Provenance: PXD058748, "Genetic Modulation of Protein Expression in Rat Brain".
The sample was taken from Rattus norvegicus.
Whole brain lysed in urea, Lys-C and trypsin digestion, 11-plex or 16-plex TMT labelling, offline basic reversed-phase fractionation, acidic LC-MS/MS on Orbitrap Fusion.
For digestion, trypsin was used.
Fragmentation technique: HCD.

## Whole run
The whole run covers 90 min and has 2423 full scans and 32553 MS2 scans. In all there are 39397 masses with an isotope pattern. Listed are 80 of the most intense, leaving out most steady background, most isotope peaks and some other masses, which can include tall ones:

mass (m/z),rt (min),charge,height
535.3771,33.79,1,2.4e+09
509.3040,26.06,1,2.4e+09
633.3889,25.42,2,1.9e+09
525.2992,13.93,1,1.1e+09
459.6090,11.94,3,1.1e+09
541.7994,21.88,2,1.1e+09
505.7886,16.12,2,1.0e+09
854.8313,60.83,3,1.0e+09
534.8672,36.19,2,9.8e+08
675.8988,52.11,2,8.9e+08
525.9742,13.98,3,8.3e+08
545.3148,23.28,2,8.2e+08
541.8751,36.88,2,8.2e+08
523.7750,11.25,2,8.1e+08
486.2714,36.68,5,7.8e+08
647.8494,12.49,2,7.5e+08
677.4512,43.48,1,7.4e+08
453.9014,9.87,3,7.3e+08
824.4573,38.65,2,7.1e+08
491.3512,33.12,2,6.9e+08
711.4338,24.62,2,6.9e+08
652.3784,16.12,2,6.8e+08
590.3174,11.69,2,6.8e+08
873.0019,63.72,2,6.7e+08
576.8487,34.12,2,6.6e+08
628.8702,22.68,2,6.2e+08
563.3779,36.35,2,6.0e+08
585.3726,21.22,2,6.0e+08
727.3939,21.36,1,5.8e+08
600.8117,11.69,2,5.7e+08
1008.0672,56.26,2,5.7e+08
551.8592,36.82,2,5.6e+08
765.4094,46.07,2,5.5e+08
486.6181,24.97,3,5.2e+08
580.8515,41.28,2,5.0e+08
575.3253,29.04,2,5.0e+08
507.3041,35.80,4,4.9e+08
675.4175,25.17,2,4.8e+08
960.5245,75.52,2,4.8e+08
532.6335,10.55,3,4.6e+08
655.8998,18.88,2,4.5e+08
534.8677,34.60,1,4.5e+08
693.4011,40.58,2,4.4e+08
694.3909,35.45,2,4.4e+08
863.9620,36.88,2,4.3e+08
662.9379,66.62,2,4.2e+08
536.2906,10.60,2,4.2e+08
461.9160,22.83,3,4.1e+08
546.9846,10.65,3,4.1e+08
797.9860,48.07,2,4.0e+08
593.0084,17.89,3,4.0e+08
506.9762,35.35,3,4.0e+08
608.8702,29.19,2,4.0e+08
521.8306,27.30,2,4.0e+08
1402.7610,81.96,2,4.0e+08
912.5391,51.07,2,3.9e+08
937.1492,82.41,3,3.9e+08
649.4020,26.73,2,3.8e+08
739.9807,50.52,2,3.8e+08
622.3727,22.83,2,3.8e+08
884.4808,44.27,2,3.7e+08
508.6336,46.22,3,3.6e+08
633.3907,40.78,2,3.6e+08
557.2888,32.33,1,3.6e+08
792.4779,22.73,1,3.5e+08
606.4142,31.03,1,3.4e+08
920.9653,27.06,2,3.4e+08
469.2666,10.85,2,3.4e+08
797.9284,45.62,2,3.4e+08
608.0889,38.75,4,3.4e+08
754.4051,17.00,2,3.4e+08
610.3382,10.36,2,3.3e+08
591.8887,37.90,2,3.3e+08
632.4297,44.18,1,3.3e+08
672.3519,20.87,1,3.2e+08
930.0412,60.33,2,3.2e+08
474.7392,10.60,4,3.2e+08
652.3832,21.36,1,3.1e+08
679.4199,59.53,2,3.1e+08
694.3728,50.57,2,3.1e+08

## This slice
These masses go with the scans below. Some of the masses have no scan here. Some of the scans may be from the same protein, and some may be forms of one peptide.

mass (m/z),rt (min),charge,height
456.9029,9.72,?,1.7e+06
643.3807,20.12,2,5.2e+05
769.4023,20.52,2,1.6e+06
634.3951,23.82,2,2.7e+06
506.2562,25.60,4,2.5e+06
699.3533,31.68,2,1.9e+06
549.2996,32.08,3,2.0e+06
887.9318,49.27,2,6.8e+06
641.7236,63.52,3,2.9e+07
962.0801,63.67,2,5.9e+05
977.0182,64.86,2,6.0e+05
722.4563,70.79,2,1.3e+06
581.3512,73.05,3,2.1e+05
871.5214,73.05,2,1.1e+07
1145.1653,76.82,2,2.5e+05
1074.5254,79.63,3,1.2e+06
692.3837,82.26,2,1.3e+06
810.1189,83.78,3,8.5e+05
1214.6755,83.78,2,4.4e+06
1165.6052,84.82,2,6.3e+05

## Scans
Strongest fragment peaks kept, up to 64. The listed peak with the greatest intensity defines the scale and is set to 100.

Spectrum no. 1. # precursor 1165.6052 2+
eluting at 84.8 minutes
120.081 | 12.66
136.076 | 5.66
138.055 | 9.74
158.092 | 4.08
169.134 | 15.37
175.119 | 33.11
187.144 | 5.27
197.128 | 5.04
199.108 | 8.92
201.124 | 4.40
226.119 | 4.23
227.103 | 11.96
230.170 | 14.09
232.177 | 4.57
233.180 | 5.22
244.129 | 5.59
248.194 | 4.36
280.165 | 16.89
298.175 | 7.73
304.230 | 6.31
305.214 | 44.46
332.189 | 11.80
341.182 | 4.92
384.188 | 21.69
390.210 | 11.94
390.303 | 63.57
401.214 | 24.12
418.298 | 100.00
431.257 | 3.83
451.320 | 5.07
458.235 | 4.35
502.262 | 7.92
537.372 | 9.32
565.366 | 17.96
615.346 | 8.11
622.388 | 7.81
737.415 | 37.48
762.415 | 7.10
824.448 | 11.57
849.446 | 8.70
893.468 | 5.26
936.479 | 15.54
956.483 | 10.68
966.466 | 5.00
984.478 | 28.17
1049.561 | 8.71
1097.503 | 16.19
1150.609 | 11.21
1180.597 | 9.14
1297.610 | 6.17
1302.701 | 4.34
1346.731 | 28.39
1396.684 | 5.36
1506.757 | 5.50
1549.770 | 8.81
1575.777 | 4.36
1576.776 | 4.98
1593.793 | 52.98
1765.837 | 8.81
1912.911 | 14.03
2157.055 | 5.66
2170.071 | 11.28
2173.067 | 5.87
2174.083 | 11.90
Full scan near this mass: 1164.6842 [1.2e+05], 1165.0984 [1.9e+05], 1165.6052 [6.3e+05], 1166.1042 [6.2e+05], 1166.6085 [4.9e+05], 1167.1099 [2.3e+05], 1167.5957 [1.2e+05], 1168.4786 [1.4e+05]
Proposed sequence: (tmtpro)-LFGDSC(cam)PVTLSSFLTPER
Posterior probability: 99%
Fragment matches: 175.119 -> y1; 401.214 -> y3; 502.262 -> y4; 615.346 -> y5; 762.415 -> y6; 849.446 -> y7; 936.479 -> y8; 1049.561 -> y9; 1150.609 -> y10; 1346.731 -> y12; 1506.757 -> y13; 1593.793 -> y14; 1765.837 -> y16; 1912.911 -> y17; 418.298 -> b1; 565.366 -> b2; 622.388 -> b3; 737.415 -> b4; 824.448 -> b5; 984.478 -> b6; 1180.597 -> b8; 158.092 -> y1-NH3; 384.188 -> y3-NH3; 1575.777 -> y14-H2O; 1576.776 -> y14-NH3; 966.466 -> b6-H2O; 390.303 -> a1; 537.372 -> a2; 956.483 -> a6; 169.134 -> internal-PV-CO; 197.128 -> internal-PV; 199.108 -> internal-TP; 201.124 -> internal-VT; 227.103 -> internal-PE; 280.165 -> internal-PVT-H2O; 298.175 -> internal-PVT; 120.081 -> immonium F; 305.214 -> cleaved tag

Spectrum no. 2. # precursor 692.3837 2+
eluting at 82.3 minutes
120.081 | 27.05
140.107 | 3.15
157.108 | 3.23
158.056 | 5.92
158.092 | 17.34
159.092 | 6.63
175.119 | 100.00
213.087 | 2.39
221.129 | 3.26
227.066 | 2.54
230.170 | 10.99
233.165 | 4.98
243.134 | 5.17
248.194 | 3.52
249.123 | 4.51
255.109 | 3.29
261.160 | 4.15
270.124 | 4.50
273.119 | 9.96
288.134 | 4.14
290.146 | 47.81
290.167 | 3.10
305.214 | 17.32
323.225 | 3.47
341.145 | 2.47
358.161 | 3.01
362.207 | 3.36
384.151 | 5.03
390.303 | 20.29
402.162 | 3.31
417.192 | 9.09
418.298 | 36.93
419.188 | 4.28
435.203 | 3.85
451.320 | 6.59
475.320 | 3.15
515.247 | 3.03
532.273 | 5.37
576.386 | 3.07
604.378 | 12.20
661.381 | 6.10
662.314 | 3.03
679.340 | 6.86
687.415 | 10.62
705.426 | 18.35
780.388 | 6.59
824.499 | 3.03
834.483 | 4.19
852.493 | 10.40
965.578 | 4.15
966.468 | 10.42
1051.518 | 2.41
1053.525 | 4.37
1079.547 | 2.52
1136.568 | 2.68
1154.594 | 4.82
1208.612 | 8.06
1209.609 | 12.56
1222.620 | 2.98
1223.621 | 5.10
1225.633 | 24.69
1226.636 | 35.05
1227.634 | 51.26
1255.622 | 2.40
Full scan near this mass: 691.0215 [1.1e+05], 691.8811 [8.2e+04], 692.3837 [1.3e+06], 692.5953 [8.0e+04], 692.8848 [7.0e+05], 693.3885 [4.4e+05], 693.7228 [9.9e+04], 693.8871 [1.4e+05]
Proposed sequence: (tmtpro)-LWTFLEDR
Posterior probability: 99%
Fragment matches: 175.119 -> y1; 290.146 -> y2; 419.188 -> y3; 532.273 -> y4; 679.340 -> y5; 780.388 -> y6; 966.468 -> y7; 418.298 -> b1; 604.378 -> b2; 705.426 -> b3; 852.493 -> b4; 965.578 -> b5; 157.108 -> y1-H2O; 158.092 -> y1-NH3; 273.119 -> y2-NH3; 402.162 -> y3-NH3; 515.247 -> y4-NH3; 662.314 -> y5-NH3; 687.415 -> b3-H2O; 834.483 -> b4-H2O; 390.303 -> a1; 576.386 -> a2; 824.499 -> a4; 221.129 -> internal-TF-CO; 233.165 -> internal-FL-CO; 243.134 -> internal-LE; 249.123 -> internal-TF; 261.160 -> internal-FL; 270.124 -> internal-WT-H2O; 288.134 -> internal-WT; 358.161 -> internal-LED; 362.207 -> internal-TFL; 417.192 -> internal-WTF-H2O; 435.203 -> internal-WTF; 120.081 -> immonium F; 159.092 -> immonium W; 305.214 -> cleaved tag

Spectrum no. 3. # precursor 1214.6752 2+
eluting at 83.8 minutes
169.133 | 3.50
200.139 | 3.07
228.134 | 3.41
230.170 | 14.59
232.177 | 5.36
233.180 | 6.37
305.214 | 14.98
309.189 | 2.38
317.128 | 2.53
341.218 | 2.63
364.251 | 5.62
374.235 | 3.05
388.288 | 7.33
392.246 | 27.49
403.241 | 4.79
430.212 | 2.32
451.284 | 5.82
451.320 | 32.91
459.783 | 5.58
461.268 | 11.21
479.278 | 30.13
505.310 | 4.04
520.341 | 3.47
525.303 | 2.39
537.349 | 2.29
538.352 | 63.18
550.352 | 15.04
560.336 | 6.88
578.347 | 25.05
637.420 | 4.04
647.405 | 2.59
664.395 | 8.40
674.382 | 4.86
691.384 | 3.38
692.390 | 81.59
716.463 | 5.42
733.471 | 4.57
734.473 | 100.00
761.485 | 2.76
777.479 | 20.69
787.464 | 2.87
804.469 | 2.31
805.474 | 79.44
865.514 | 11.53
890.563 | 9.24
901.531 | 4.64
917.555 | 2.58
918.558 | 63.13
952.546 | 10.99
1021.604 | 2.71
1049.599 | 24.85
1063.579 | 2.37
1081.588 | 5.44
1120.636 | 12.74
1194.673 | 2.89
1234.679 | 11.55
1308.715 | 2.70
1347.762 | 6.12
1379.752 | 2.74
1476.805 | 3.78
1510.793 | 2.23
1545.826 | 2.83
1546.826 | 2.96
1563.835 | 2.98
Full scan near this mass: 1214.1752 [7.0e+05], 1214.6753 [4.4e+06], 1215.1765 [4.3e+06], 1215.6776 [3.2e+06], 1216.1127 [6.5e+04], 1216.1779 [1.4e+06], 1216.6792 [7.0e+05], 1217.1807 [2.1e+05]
Proposed sequence: (tmtpro)-SSVNLLMANLESMPVSK(tmtpro)
Posterior probability: 99%
Fragment matches: 451.320 -> y1; 538.352 -> y2; 637.420 -> y3; 734.473 -> y4; 865.514 -> y5; 952.546 -> y6; 1081.588 -> y7; 1194.673 -> y8; 1308.715 -> y9; 1379.752 -> y10; 1510.793 -> y11; 392.246 -> b1; 479.278 -> b2; 578.347 -> b3; 692.390 -> b4; 805.474 -> b5; 918.558 -> b6; 1049.599 -> b7; 1120.636 -> b8; 1234.679 -> b9; 1347.762 -> b10; 1476.805 -> b11; 1563.835 -> b12; 520.341 -> y2-H2O; 716.463 -> y4-H2O; 1063.579 -> y7-H2O; 461.268 -> b2-H2O; 560.336 -> b3-H2O; 674.382 -> b4-H2O; 787.464 -> b5-H2O; 901.531 -> b6-NH3; 1545.826 -> b12-H2O; 364.251 -> a1; 451.284 -> a2; 550.352 -> a3; 664.395 -> a4; 777.479 -> a5; 890.563 -> a6; 1021.604 -> a7; 200.139 -> internal-NL-CO; 228.134 -> internal-NL; 317.128 -> internal-MAN; 341.218 -> internal-NLL; 430.212 -> internal-LMAN; 305.214 -> cleaved tag; 1546.826 -> b12-H2O iso1

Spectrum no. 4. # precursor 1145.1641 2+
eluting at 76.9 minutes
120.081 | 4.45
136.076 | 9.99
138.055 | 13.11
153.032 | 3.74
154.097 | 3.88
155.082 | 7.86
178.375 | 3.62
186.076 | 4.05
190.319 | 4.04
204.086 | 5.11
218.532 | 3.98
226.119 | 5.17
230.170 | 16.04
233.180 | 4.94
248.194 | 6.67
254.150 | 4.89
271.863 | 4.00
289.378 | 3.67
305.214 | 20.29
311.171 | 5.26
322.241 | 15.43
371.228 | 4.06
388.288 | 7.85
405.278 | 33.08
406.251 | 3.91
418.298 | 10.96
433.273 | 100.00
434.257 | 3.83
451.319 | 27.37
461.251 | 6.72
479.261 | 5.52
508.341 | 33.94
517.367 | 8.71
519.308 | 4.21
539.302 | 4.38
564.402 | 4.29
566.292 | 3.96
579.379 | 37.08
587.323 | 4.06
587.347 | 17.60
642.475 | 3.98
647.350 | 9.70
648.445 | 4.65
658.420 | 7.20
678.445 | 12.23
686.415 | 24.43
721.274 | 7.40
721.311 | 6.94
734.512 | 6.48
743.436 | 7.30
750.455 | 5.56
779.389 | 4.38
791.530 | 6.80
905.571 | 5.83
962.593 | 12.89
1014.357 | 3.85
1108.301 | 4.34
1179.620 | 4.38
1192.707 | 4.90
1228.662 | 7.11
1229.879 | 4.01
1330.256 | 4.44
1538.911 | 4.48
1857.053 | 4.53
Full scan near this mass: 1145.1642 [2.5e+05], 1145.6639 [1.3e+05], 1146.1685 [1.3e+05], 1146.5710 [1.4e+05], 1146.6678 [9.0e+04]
Proposed sequence: (tmtpro)-QPGVGPASVMVGNLVAGK(tmtpro)
Posterior probability: 99%
Fragment matches: 451.319 -> y1; 508.341 -> y2; 579.379 -> y3; 678.445 -> y4; 791.530 -> y5; 905.571 -> y6; 962.593 -> y7; 1192.707 -> y9; 1857.053 -> y17; 433.273 -> b1; 587.347 -> b3; 686.415 -> b4; 743.436 -> b5; 1228.662 -> b10; 405.278 -> a1; 658.420 -> a4; 155.082 -> internal-PG; 226.119 -> internal-GPA; 254.150 -> internal-PGV; 311.171 -> internal-PGVG; 479.261 -> internal-PGVGPA; 305.214 -> cleaved tag

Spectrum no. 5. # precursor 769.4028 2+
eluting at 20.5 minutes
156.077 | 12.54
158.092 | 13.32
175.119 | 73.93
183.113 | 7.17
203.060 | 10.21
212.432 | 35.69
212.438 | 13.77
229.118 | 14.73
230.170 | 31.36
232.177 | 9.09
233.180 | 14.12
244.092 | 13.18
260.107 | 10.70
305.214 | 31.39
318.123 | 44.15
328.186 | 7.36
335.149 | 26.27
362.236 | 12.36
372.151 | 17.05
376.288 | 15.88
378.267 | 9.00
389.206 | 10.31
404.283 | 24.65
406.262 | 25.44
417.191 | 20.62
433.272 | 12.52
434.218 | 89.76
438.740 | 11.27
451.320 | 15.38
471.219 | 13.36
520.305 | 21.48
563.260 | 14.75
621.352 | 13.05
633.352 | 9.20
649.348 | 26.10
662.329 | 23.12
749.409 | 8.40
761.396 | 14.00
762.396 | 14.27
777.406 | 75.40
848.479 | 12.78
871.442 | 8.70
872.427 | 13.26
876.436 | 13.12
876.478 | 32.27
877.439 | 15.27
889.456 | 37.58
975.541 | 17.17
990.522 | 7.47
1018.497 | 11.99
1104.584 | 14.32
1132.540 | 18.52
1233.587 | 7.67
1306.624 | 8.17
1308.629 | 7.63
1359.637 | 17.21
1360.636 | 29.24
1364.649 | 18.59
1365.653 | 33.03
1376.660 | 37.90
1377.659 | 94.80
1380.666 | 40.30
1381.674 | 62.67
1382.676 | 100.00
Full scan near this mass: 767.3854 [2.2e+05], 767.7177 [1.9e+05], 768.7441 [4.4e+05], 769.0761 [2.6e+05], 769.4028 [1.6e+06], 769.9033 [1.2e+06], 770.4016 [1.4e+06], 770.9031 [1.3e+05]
Proposed sequence: (tmtpro)-TNEQVVEVC(cam)R
Posterior probability: 99%
Fragment matches: 175.119 -> y1; 335.149 -> y2; 434.218 -> y3; 563.260 -> y4; 662.329 -> y5; 761.396 -> y6; 889.456 -> y7; 1018.497 -> y8; 1132.540 -> y9; 406.262 -> b1; 520.305 -> b2; 649.348 -> b3; 777.406 -> b4; 876.478 -> b5; 975.541 -> b6; 1104.584 -> b7; 158.092 -> y1-NH3; 318.123 -> y2-NH3; 417.191 -> y3-NH3; 871.442 -> y7-H2O; 872.427 -> y7-NH3; 378.267 -> a1; 621.352 -> a3; 749.409 -> a4; 848.479 -> a5; 229.118 -> internal-VE; 244.092 -> internal-NE; 260.107 -> internal-VC(cam); 328.186 -> internal-VVE; 372.151 -> internal-NEQ; 471.219 -> internal-NEQV; 305.214 -> cleaved tag

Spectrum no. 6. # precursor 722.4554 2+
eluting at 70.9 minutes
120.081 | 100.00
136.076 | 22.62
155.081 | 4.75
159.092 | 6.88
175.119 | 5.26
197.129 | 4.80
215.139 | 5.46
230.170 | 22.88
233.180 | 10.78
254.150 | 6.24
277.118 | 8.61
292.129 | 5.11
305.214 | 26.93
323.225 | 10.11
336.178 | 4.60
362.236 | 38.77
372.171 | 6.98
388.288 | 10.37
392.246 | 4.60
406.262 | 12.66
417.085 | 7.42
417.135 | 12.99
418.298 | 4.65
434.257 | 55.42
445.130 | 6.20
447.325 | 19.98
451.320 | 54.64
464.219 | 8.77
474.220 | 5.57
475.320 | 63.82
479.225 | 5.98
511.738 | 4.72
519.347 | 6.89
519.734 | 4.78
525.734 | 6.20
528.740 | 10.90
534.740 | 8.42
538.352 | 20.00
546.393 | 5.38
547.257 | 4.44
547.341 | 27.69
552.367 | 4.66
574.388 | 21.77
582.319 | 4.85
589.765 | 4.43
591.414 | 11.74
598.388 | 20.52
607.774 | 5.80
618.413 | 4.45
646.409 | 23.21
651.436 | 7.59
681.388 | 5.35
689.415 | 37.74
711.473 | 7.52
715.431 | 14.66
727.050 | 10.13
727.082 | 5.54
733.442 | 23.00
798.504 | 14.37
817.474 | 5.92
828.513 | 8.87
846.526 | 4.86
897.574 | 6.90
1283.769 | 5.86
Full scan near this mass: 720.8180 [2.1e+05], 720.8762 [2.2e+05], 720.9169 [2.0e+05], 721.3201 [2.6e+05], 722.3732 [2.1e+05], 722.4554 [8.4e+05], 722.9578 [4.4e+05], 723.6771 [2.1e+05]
Proposed sequence: (tmtpro)-EIVSIFK(tmtpro)
Posterior probability: 99%
Fragment matches: 451.320 -> y1; 598.388 -> y2; 711.473 -> y3; 798.504 -> y4; 897.574 -> y5; 434.257 -> b1; 547.341 -> b2; 646.409 -> b3; 733.442 -> b4; 846.526 -> b5; 715.431 -> b4-H2O; 828.513 -> b5-H2O; 406.262 -> a1; 519.347 -> a2; 618.413 -> a3; 120.081 -> immonium F; 305.214 -> cleaved tag

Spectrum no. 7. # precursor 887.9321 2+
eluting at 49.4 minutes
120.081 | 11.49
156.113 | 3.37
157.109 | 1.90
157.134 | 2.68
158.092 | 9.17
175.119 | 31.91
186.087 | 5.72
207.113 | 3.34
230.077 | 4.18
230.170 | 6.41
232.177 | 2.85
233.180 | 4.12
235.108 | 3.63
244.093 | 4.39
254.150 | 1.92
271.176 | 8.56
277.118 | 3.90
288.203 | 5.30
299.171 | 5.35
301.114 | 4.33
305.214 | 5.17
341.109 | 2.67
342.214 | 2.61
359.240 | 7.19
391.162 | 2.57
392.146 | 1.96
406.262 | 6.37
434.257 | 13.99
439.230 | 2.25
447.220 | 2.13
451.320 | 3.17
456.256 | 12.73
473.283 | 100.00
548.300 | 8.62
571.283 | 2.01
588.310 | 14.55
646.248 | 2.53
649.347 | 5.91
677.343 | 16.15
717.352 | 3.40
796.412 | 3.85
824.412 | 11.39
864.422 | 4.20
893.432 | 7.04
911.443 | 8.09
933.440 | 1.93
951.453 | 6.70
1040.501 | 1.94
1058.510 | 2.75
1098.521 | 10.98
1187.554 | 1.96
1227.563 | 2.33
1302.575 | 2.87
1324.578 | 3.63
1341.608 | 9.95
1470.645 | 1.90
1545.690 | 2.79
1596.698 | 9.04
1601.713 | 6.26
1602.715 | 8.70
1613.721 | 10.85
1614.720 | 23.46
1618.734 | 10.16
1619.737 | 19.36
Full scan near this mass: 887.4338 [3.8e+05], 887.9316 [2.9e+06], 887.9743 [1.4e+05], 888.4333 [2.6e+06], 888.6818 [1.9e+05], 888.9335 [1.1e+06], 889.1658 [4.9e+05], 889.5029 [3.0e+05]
Proposed sequence: (tmtpro)-ENEFSFEDNAIR
Posterior probability: 99%
Fragment matches: 175.119 -> y1; 288.203 -> y2; 359.240 -> y3; 473.283 -> y4; 588.310 -> y5; 717.352 -> y6; 864.422 -> y7; 951.453 -> y8; 1098.521 -> y9; 1227.563 -> y10; 1341.608 -> y11; 434.257 -> b1; 548.300 -> b2; 677.343 -> b3; 824.412 -> b4; 911.443 -> b5; 1058.510 -> b6; 1187.554 -> b7; 1302.575 -> b8; 157.109 -> y1-H2O; 158.092 -> y1-NH3; 271.176 -> y2-NH3; 342.214 -> y3-NH3; 456.256 -> y4-NH3; 571.283 -> y5-NH3; 933.440 -> y8-H2O; 1324.578 -> y11-NH3; 893.432 -> b5-H2O; 1040.501 -> b6-H2O; 1470.645 -> b10-NH3; 406.262 -> a1; 649.347 -> a3; 796.412 -> a4; 186.087 -> internal-NA; 207.113 -> internal-FS-CO; 230.077 -> internal-DN; 235.108 -> internal-FS; 244.093 -> internal-NE; 277.118 -> internal-EF; 299.171 -> internal-NAI; 301.114 -> internal-DNA; 391.162 -> internal-NEF; 392.146 -> internal-FED; 120.081 -> immonium F; 305.214 -> cleaved tag

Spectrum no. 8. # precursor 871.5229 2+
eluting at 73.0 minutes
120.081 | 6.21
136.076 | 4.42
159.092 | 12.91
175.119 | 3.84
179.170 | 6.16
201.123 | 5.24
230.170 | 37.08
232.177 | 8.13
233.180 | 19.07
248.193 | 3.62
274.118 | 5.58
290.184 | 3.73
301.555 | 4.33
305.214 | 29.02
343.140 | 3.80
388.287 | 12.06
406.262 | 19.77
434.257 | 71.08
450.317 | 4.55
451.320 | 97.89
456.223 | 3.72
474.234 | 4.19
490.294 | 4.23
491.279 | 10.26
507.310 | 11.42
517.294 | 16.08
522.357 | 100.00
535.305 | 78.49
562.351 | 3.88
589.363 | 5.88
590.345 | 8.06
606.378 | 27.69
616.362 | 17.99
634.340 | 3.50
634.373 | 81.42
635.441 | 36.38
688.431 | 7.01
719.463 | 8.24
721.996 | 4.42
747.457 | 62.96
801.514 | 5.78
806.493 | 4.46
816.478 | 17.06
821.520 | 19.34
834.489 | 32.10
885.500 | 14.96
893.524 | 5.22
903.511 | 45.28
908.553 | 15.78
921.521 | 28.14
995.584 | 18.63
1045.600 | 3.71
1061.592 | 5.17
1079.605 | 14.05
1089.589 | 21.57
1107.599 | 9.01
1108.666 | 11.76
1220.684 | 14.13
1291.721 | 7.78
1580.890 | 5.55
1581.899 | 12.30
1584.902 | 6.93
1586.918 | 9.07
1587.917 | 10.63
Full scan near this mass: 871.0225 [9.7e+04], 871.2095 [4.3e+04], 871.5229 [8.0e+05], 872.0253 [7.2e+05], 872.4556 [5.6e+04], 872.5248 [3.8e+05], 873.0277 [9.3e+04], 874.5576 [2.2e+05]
Proposed sequence: (tmtpro)-ETVLSSWIAK(tmtpro)
Posterior probability: 99%
Fragment matches: 451.320 -> y1; 522.357 -> y2; 635.441 -> y3; 821.520 -> y4; 908.553 -> y5; 995.584 -> y6; 1108.666 -> y7; 434.257 -> b1; 535.305 -> b2; 634.373 -> b3; 747.457 -> b4; 834.489 -> b5; 921.521 -> b6; 1107.599 -> b7; 1220.684 -> b8; 1291.721 -> b9; 517.294 -> b2-H2O; 616.362 -> b3-H2O; 816.478 -> b5-H2O; 903.511 -> b6-H2O; 1089.589 -> b7-H2O; 406.262 -> a1; 507.310 -> a2; 606.378 -> a3; 719.463 -> a4; 806.493 -> a5; 893.524 -> a6; 1079.605 -> a7; 201.123 -> internal-TV; 274.118 -> internal-SW; 474.234 -> internal-LSSW; 159.092 -> immonium W; 305.214 -> cleaved tag

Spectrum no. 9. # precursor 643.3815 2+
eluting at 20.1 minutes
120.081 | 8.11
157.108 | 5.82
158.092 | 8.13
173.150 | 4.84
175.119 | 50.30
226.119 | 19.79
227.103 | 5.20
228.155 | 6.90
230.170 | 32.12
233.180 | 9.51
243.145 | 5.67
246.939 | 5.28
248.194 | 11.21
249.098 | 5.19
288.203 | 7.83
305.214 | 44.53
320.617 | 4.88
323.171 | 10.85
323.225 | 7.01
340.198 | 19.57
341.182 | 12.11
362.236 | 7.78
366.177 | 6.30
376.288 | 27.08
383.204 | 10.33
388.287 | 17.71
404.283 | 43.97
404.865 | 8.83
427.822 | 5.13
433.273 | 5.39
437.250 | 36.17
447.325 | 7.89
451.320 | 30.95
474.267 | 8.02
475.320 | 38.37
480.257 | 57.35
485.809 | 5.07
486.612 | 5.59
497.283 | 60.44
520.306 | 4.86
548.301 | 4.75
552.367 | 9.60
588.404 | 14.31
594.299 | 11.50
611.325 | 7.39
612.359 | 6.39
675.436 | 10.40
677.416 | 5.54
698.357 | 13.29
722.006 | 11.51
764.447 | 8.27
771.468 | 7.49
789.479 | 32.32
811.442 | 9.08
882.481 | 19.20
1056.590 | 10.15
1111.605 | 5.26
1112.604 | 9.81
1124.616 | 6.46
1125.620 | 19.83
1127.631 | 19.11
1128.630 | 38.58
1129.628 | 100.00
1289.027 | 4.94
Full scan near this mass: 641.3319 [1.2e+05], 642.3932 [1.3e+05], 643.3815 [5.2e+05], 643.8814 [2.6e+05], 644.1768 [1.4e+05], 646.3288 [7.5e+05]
Proposed sequence: (tmtpro)-VAISNPPQR
Posterior probability: 99%
Fragment matches: 175.119 -> y1; 497.283 -> y4; 611.325 -> y5; 698.357 -> y6; 811.442 -> y7; 882.481 -> y8; 404.283 -> b1; 475.320 -> b2; 588.404 -> b3; 675.436 -> b4; 789.479 -> b5; 157.108 -> y1-H2O; 158.092 -> y1-NH3; 383.204 -> y3-NH3; 480.257 -> y4-NH3; 594.299 -> y5-NH3; 771.468 -> b5-H2O; 376.288 -> a1; 447.325 -> a2; 226.119 -> internal-PQ; 323.171 -> internal-PPQ; 305.214 -> cleaved tag

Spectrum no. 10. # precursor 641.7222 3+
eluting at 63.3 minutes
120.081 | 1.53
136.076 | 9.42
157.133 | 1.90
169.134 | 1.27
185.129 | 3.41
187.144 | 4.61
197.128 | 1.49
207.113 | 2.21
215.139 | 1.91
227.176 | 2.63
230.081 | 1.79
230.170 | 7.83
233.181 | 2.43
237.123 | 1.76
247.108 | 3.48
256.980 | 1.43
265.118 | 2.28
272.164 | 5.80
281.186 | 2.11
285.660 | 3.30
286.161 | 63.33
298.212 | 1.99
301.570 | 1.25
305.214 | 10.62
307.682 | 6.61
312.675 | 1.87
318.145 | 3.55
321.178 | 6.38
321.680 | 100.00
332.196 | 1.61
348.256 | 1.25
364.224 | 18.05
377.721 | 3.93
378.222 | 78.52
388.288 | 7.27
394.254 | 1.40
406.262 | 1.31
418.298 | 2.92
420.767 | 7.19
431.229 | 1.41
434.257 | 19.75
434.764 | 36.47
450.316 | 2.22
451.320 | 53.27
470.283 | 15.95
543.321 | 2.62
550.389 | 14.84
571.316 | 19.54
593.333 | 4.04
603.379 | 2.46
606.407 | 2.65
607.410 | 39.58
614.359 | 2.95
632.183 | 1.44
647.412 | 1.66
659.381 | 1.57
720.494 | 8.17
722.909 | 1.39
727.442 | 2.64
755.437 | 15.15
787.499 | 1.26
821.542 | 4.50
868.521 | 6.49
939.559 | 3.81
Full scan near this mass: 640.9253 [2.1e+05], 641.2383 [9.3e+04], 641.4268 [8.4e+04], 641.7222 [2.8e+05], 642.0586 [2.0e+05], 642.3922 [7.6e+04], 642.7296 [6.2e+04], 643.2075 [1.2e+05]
Proposed sequence: (tmtpro)-EHALLAYTLGVK(tmtpro)
Posterior probability: 99%
Fragment matches: 451.320 -> y1; 550.389 -> y2; 607.410 -> y3; 720.494 -> y4; 821.542 -> y5; 434.257 -> b1; 571.316 -> b2; 286.161 -> b2^2; 321.680 -> b3^2; 755.437 -> b4; 378.222 -> b4^2; 868.521 -> b5; 434.764 -> b5^2; 939.559 -> b6; 470.283 -> b6^2; 312.675 -> b3-H2O^2; 593.333 -> b8-H2O^2; 406.262 -> a1; 543.321 -> a2; 614.359 -> a3; 727.442 -> a4; 157.133 -> internal-AL-CO; 185.129 -> internal-AL; 187.144 -> internal-TL-CO; 197.128 -> internal-TL-H2O; 215.139 -> internal-TL; 227.176 -> internal-LL; 237.123 -> internal-YT-CO; 247.108 -> internal-YT-H2O; 265.118 -> internal-YT; 298.212 -> internal-ALL; 136.076 -> immonium Y; 305.214 -> cleaved tag

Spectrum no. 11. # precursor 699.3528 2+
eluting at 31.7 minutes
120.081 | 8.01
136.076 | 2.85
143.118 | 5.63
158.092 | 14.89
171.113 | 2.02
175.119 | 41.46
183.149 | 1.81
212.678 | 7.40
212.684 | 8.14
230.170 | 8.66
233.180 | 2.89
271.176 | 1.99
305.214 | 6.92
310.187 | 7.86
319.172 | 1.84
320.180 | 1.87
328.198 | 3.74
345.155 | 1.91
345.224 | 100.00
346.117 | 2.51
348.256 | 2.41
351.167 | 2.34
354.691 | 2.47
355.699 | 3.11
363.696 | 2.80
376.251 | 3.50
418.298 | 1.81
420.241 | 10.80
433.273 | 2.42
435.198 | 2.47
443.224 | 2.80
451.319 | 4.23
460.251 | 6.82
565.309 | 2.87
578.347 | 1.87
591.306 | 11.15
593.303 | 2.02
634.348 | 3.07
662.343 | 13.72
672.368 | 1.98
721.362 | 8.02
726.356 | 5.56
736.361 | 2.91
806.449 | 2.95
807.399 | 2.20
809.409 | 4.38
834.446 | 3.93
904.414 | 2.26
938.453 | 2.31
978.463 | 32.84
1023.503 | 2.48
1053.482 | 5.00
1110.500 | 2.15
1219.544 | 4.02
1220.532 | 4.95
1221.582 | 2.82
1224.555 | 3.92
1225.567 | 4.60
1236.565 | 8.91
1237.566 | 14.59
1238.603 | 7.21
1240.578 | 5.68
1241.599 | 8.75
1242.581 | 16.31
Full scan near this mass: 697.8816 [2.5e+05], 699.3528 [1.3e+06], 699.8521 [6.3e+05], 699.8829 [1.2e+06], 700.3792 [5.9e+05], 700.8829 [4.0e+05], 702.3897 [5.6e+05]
Proposed sequence: (tmtpro)-DGNAFEDGLR
Posterior probability: 99%
Fragment matches: 175.119 -> y1; 345.224 -> y3; 460.251 -> y4; 736.361 -> y6; 807.399 -> y7; 978.463 -> y9; 420.241 -> b1; 591.306 -> b3; 662.343 -> b4; 809.409 -> b5; 938.453 -> b6; 1053.482 -> b7; 1110.500 -> b8; 158.092 -> y1-NH3; 271.176 -> y2-NH3; 328.198 -> y3-NH3; 443.224 -> y4-NH3; 904.414 -> y8-NH3; 634.348 -> a4; 143.118 -> internal-GL-CO; 171.113 -> internal-GL; 120.081 -> immonium F; 305.214 -> cleaved tag

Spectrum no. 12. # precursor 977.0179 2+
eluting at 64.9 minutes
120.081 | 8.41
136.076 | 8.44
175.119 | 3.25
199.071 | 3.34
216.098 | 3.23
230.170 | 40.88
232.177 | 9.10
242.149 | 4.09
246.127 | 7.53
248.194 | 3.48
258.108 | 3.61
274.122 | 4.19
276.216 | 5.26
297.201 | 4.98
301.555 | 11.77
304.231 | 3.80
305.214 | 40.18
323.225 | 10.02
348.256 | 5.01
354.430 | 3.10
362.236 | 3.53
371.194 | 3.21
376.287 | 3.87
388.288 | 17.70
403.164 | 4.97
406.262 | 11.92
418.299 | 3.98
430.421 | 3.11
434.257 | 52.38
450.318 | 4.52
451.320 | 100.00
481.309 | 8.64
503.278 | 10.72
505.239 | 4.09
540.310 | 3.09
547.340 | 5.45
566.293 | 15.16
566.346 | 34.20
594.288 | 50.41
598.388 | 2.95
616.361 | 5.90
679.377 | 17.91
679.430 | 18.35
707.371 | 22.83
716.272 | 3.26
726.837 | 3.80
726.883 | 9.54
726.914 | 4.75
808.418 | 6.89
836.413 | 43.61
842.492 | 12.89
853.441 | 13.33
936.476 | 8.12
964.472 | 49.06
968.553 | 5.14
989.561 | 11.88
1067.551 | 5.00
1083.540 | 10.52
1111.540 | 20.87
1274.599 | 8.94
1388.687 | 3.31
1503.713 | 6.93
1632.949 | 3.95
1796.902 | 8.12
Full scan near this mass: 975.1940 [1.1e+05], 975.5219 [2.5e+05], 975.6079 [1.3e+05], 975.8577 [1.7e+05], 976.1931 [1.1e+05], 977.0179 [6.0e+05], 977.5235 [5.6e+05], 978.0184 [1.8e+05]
Proposed sequence: (tmtpro)-EC(cam)IEQFYLDK(tmtpro)
Posterior probability: 99%
Fragment matches: 451.320 -> y1; 566.346 -> y2; 679.430 -> y3; 842.492 -> y4; 989.561 -> y5; 434.257 -> b1; 594.288 -> b2; 707.371 -> b3; 836.413 -> b4; 964.472 -> b5; 1111.540 -> b6; 1274.599 -> b7; 406.262 -> a1; 566.293 -> a2; 679.377 -> a3; 808.418 -> a4; 936.476 -> a5; 1083.540 -> a6; 246.127 -> internal-C(cam)I-CO; 258.108 -> internal-EQ; 274.122 -> internal-C(cam)I; 371.194 -> internal-IEQ; 403.164 -> internal-C(cam)IE; 120.081 -> immonium F; 136.076 -> immonium Y; 305.214 -> cleaved tag

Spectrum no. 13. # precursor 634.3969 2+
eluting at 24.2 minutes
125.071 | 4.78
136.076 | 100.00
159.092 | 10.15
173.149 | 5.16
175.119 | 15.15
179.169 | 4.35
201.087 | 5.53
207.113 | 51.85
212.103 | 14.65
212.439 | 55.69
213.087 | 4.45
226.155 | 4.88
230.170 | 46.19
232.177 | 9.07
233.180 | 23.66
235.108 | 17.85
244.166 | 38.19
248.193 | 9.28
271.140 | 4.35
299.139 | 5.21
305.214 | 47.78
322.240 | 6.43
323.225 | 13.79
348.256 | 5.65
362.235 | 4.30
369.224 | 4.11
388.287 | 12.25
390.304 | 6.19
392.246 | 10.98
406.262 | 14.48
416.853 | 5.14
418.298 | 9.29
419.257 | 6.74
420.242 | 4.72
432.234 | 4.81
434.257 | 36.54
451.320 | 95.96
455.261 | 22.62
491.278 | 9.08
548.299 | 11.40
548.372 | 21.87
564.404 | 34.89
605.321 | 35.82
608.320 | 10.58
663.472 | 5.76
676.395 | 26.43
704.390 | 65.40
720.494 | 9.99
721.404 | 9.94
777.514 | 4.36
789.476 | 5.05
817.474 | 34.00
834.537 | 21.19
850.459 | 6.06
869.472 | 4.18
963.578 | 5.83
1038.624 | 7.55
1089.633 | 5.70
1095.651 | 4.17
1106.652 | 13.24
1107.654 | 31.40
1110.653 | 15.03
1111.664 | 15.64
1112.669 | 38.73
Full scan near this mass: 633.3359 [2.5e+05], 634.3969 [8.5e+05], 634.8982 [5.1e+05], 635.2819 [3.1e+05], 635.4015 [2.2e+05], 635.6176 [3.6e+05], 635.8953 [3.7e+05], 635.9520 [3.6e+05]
Proposed sequence: (tmtpro)-EGGGVIK(tmtpro)
Posterior probability: 99%
Fragment matches: 451.320 -> y1; 564.404 -> y2; 663.472 -> y3; 720.494 -> y4; 777.514 -> y5; 834.537 -> y6; 434.257 -> b1; 491.278 -> b2; 548.299 -> b3; 605.321 -> b4; 704.390 -> b5; 817.474 -> b6; 406.262 -> a1; 676.395 -> a5; 789.476 -> a6; 271.140 -> internal-GGGV; 305.214 -> cleaved tag

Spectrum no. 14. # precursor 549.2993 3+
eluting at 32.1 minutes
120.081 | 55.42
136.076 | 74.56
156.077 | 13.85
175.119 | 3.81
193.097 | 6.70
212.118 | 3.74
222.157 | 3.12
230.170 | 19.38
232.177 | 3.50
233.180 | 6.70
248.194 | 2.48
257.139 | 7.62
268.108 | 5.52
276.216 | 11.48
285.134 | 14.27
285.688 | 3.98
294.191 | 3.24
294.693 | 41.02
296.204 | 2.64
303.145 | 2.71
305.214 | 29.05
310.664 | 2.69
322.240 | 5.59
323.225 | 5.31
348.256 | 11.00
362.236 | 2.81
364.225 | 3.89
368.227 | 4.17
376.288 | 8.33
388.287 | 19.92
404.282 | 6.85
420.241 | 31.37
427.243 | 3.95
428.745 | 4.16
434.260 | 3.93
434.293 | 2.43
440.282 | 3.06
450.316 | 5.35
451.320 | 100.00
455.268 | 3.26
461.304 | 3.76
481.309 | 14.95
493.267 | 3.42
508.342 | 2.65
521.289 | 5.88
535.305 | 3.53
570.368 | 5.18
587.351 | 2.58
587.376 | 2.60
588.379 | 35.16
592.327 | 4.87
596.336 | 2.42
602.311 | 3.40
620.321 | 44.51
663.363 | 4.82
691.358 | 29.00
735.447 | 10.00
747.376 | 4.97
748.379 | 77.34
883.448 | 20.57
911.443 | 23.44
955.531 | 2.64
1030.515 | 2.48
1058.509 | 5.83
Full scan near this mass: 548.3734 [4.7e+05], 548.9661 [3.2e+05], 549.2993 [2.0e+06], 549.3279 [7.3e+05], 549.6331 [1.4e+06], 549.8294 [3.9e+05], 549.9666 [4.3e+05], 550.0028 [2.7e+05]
Proposed sequence: (tmtpro)-DEAAGYFHK(tmtpro)
Posterior probability: 99%
Fragment matches: 451.320 -> y1; 588.379 -> y2; 294.693 -> y2^2; 735.447 -> y3; 368.227 -> y3^2; 955.531 -> y5; 420.241 -> b1; 620.321 -> b3; 691.358 -> b4; 748.379 -> b5; 911.443 -> b6; 1058.509 -> b7; 434.293 -> y1-NH3; 570.368 -> y2-H2O; 602.311 -> b3-H2O; 521.289 -> a2; 592.327 -> a3; 663.363 -> a4; 883.448 -> a6; 1030.515 -> a7; 257.139 -> internal-FH-CO; 285.134 -> internal-FH; 120.081 -> immonium F; 136.076 -> immonium Y; 305.214 -> cleaved tag

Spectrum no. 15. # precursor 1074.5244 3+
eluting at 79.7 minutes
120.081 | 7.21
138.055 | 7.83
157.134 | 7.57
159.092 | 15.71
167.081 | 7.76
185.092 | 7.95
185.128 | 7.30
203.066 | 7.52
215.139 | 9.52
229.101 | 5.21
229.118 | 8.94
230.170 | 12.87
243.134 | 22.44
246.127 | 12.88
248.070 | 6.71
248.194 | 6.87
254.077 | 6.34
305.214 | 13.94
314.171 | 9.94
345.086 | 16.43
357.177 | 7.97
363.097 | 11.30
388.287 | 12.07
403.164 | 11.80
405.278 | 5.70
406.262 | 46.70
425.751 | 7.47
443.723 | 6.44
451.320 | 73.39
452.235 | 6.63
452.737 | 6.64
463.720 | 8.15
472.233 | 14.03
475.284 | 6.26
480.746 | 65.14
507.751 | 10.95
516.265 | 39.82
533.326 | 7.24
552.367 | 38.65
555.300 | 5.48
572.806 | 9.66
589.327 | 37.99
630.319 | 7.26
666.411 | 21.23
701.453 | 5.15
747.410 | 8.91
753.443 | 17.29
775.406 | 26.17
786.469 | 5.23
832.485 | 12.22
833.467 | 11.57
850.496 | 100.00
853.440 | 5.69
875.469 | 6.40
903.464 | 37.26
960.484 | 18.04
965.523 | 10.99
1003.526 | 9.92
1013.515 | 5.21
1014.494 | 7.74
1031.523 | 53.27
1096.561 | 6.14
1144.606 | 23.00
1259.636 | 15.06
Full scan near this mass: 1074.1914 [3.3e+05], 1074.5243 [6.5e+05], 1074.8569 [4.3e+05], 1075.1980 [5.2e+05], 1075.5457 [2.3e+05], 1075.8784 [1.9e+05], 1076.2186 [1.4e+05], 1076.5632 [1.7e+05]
Proposed sequence: (tmtpro)-M(ox)SNWQGAIDSC(cam)LEALEMDPSNTK(tmtpro)
Posterior probability: 85%
Fragment matches: 451.320 -> y1; 552.367 -> y2; 666.411 -> y3; 753.443 -> y4; 850.496 -> y5; 425.751 -> y5^2; 965.523 -> y6; 1096.561 -> y7; 832.485 -> y5-H2O; 833.467 -> y5-NH3; 475.284 -> b2-CH4SO; 589.327 -> b3-CH4SO; 775.406 -> b4-CH4SO; 903.464 -> b5-CH4SO; 960.484 -> b6-CH4SO; 1031.523 -> b7-CH4SO; 1144.606 -> b8-CH4SO; 1259.636 -> b9-CH4SO; 314.171 -> internal-LEA; 345.086 -> internal-DSC(cam)-H2O; 357.177 -> internal-GAID; 363.097 -> internal-DSC(cam); 403.164 -> internal-C(cam)LE; 159.092 -> immonium W; 305.214 -> cleaved tag

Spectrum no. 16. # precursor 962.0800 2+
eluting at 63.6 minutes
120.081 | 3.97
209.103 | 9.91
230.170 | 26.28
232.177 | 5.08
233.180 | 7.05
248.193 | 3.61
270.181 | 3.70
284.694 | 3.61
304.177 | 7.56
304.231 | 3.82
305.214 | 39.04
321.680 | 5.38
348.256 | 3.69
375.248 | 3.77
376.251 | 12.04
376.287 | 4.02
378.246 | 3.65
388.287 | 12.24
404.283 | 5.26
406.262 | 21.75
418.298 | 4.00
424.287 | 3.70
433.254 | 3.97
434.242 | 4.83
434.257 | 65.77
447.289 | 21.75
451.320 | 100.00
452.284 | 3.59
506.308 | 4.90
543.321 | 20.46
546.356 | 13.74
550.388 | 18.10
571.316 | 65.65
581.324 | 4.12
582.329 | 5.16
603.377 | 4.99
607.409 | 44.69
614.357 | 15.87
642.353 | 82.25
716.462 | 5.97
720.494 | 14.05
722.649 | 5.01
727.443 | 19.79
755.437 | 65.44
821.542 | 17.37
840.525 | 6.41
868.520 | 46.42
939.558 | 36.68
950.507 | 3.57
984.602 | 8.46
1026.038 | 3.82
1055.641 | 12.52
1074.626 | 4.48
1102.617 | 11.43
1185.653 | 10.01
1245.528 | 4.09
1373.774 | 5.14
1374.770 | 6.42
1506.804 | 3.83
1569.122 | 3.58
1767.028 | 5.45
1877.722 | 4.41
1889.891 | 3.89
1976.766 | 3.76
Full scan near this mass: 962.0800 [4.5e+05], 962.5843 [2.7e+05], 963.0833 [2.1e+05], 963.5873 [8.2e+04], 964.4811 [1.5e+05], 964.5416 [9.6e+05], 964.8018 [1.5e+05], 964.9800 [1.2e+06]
The same neutral mass as scan 10, at another charge and at about the same time. The peaks in common include that scan's b4, b5, b6, y1, y2, y3, y4 and y5.
Proposed sequence: (tmtpro)-EHALLAYTLGVK(tmtpro)
Posterior probability: 99%
Fragment matches: 451.320 -> y1; 550.388 -> y2; 607.409 -> y3; 720.494 -> y4; 821.542 -> y5; 984.602 -> y6; 1055.641 -> y7; 434.257 -> b1; 571.316 -> b2; 642.353 -> b3; 755.437 -> b4; 868.520 -> b5; 939.558 -> b6; 1102.617 -> b7; 1373.774 -> b10; 1185.653 -> b8-H2O; 406.262 -> a1; 543.321 -> a2; 614.357 -> a3; 727.443 -> a4; 840.525 -> a5; 1074.626 -> a7; 209.103 -> internal-HA; 270.181 -> internal-LGV; 305.214 -> cleaved tag; 1374.770 -> b10 iso1

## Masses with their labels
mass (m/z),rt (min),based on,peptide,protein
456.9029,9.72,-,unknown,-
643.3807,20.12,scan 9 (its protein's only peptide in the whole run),(tmtpro)-VAISNPPQR,Sart3 (rests on one peptide)
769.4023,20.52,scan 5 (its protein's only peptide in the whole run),(tmtpro)-TNEQVVEVC(cam)R,Slc11a2 (rests on one peptide)
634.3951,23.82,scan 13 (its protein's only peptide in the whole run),(tmtpro)-EGGGVIK(tmtpro),Aox1 (rests on one peptide)
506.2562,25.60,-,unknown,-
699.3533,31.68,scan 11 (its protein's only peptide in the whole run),(tmtpro)-DGNAFEDGLR,Adar (rests on one peptide)
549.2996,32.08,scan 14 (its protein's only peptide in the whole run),(tmtpro)-DEAAGYFHK(tmtpro),Prmt9 (rests on one peptide)
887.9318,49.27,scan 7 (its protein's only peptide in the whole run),(tmtpro)-ENEFSFEDNAIR,Chd4 (rests on one peptide)
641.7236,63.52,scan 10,(tmtpro)-EHALLAYTLGVK(tmtpro),Eef1a1 (or a close relative)
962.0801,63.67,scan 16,(tmtpro)-EHALLAYTLGVK(tmtpro),Eef1a1 (or a close relative)
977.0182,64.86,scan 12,(tmtpro)-EC(cam)IEQFYLDK(tmtpro),Baiap3
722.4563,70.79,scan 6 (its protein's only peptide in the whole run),(tmtpro)-EIVSIFK(tmtpro),Pign (rests on one peptide)
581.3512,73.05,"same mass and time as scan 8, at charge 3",(tmtpro)-ETVLSSWIAK(tmtpro),a variant or close relative of Cadps
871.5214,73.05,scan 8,(tmtpro)-ETVLSSWIAK(tmtpro),a variant or close relative of Cadps
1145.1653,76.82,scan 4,(tmtpro)-QPGVGPASVMVGNLVAGK(tmtpro),Dip2b
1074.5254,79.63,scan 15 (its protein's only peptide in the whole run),(tmtpro)-M(ox)SNWQGAIDSC(cam)LEALEMDPSNTK(tmtpro),Ppid (rests on one peptide)
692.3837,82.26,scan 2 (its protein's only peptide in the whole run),(tmtpro)-LWTFLEDR,Setd3 (rests on one peptide)
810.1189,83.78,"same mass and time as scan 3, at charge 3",(tmtpro)-SSVNLLMANLESMPVSK(tmtpro),Cadps
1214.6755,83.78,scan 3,(tmtpro)-SSVNLLMANLESMPVSK(tmtpro),Cadps
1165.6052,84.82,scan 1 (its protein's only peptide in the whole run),(tmtpro)-LFGDSC(cam)PVTLSSFLTPER,Man2c1 (rests on one peptide)

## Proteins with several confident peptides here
- Scans 3 and 8: 2 peptides of Calcium-dependent secretion activator 1 (Cadps, Q62717) or of its close relatives.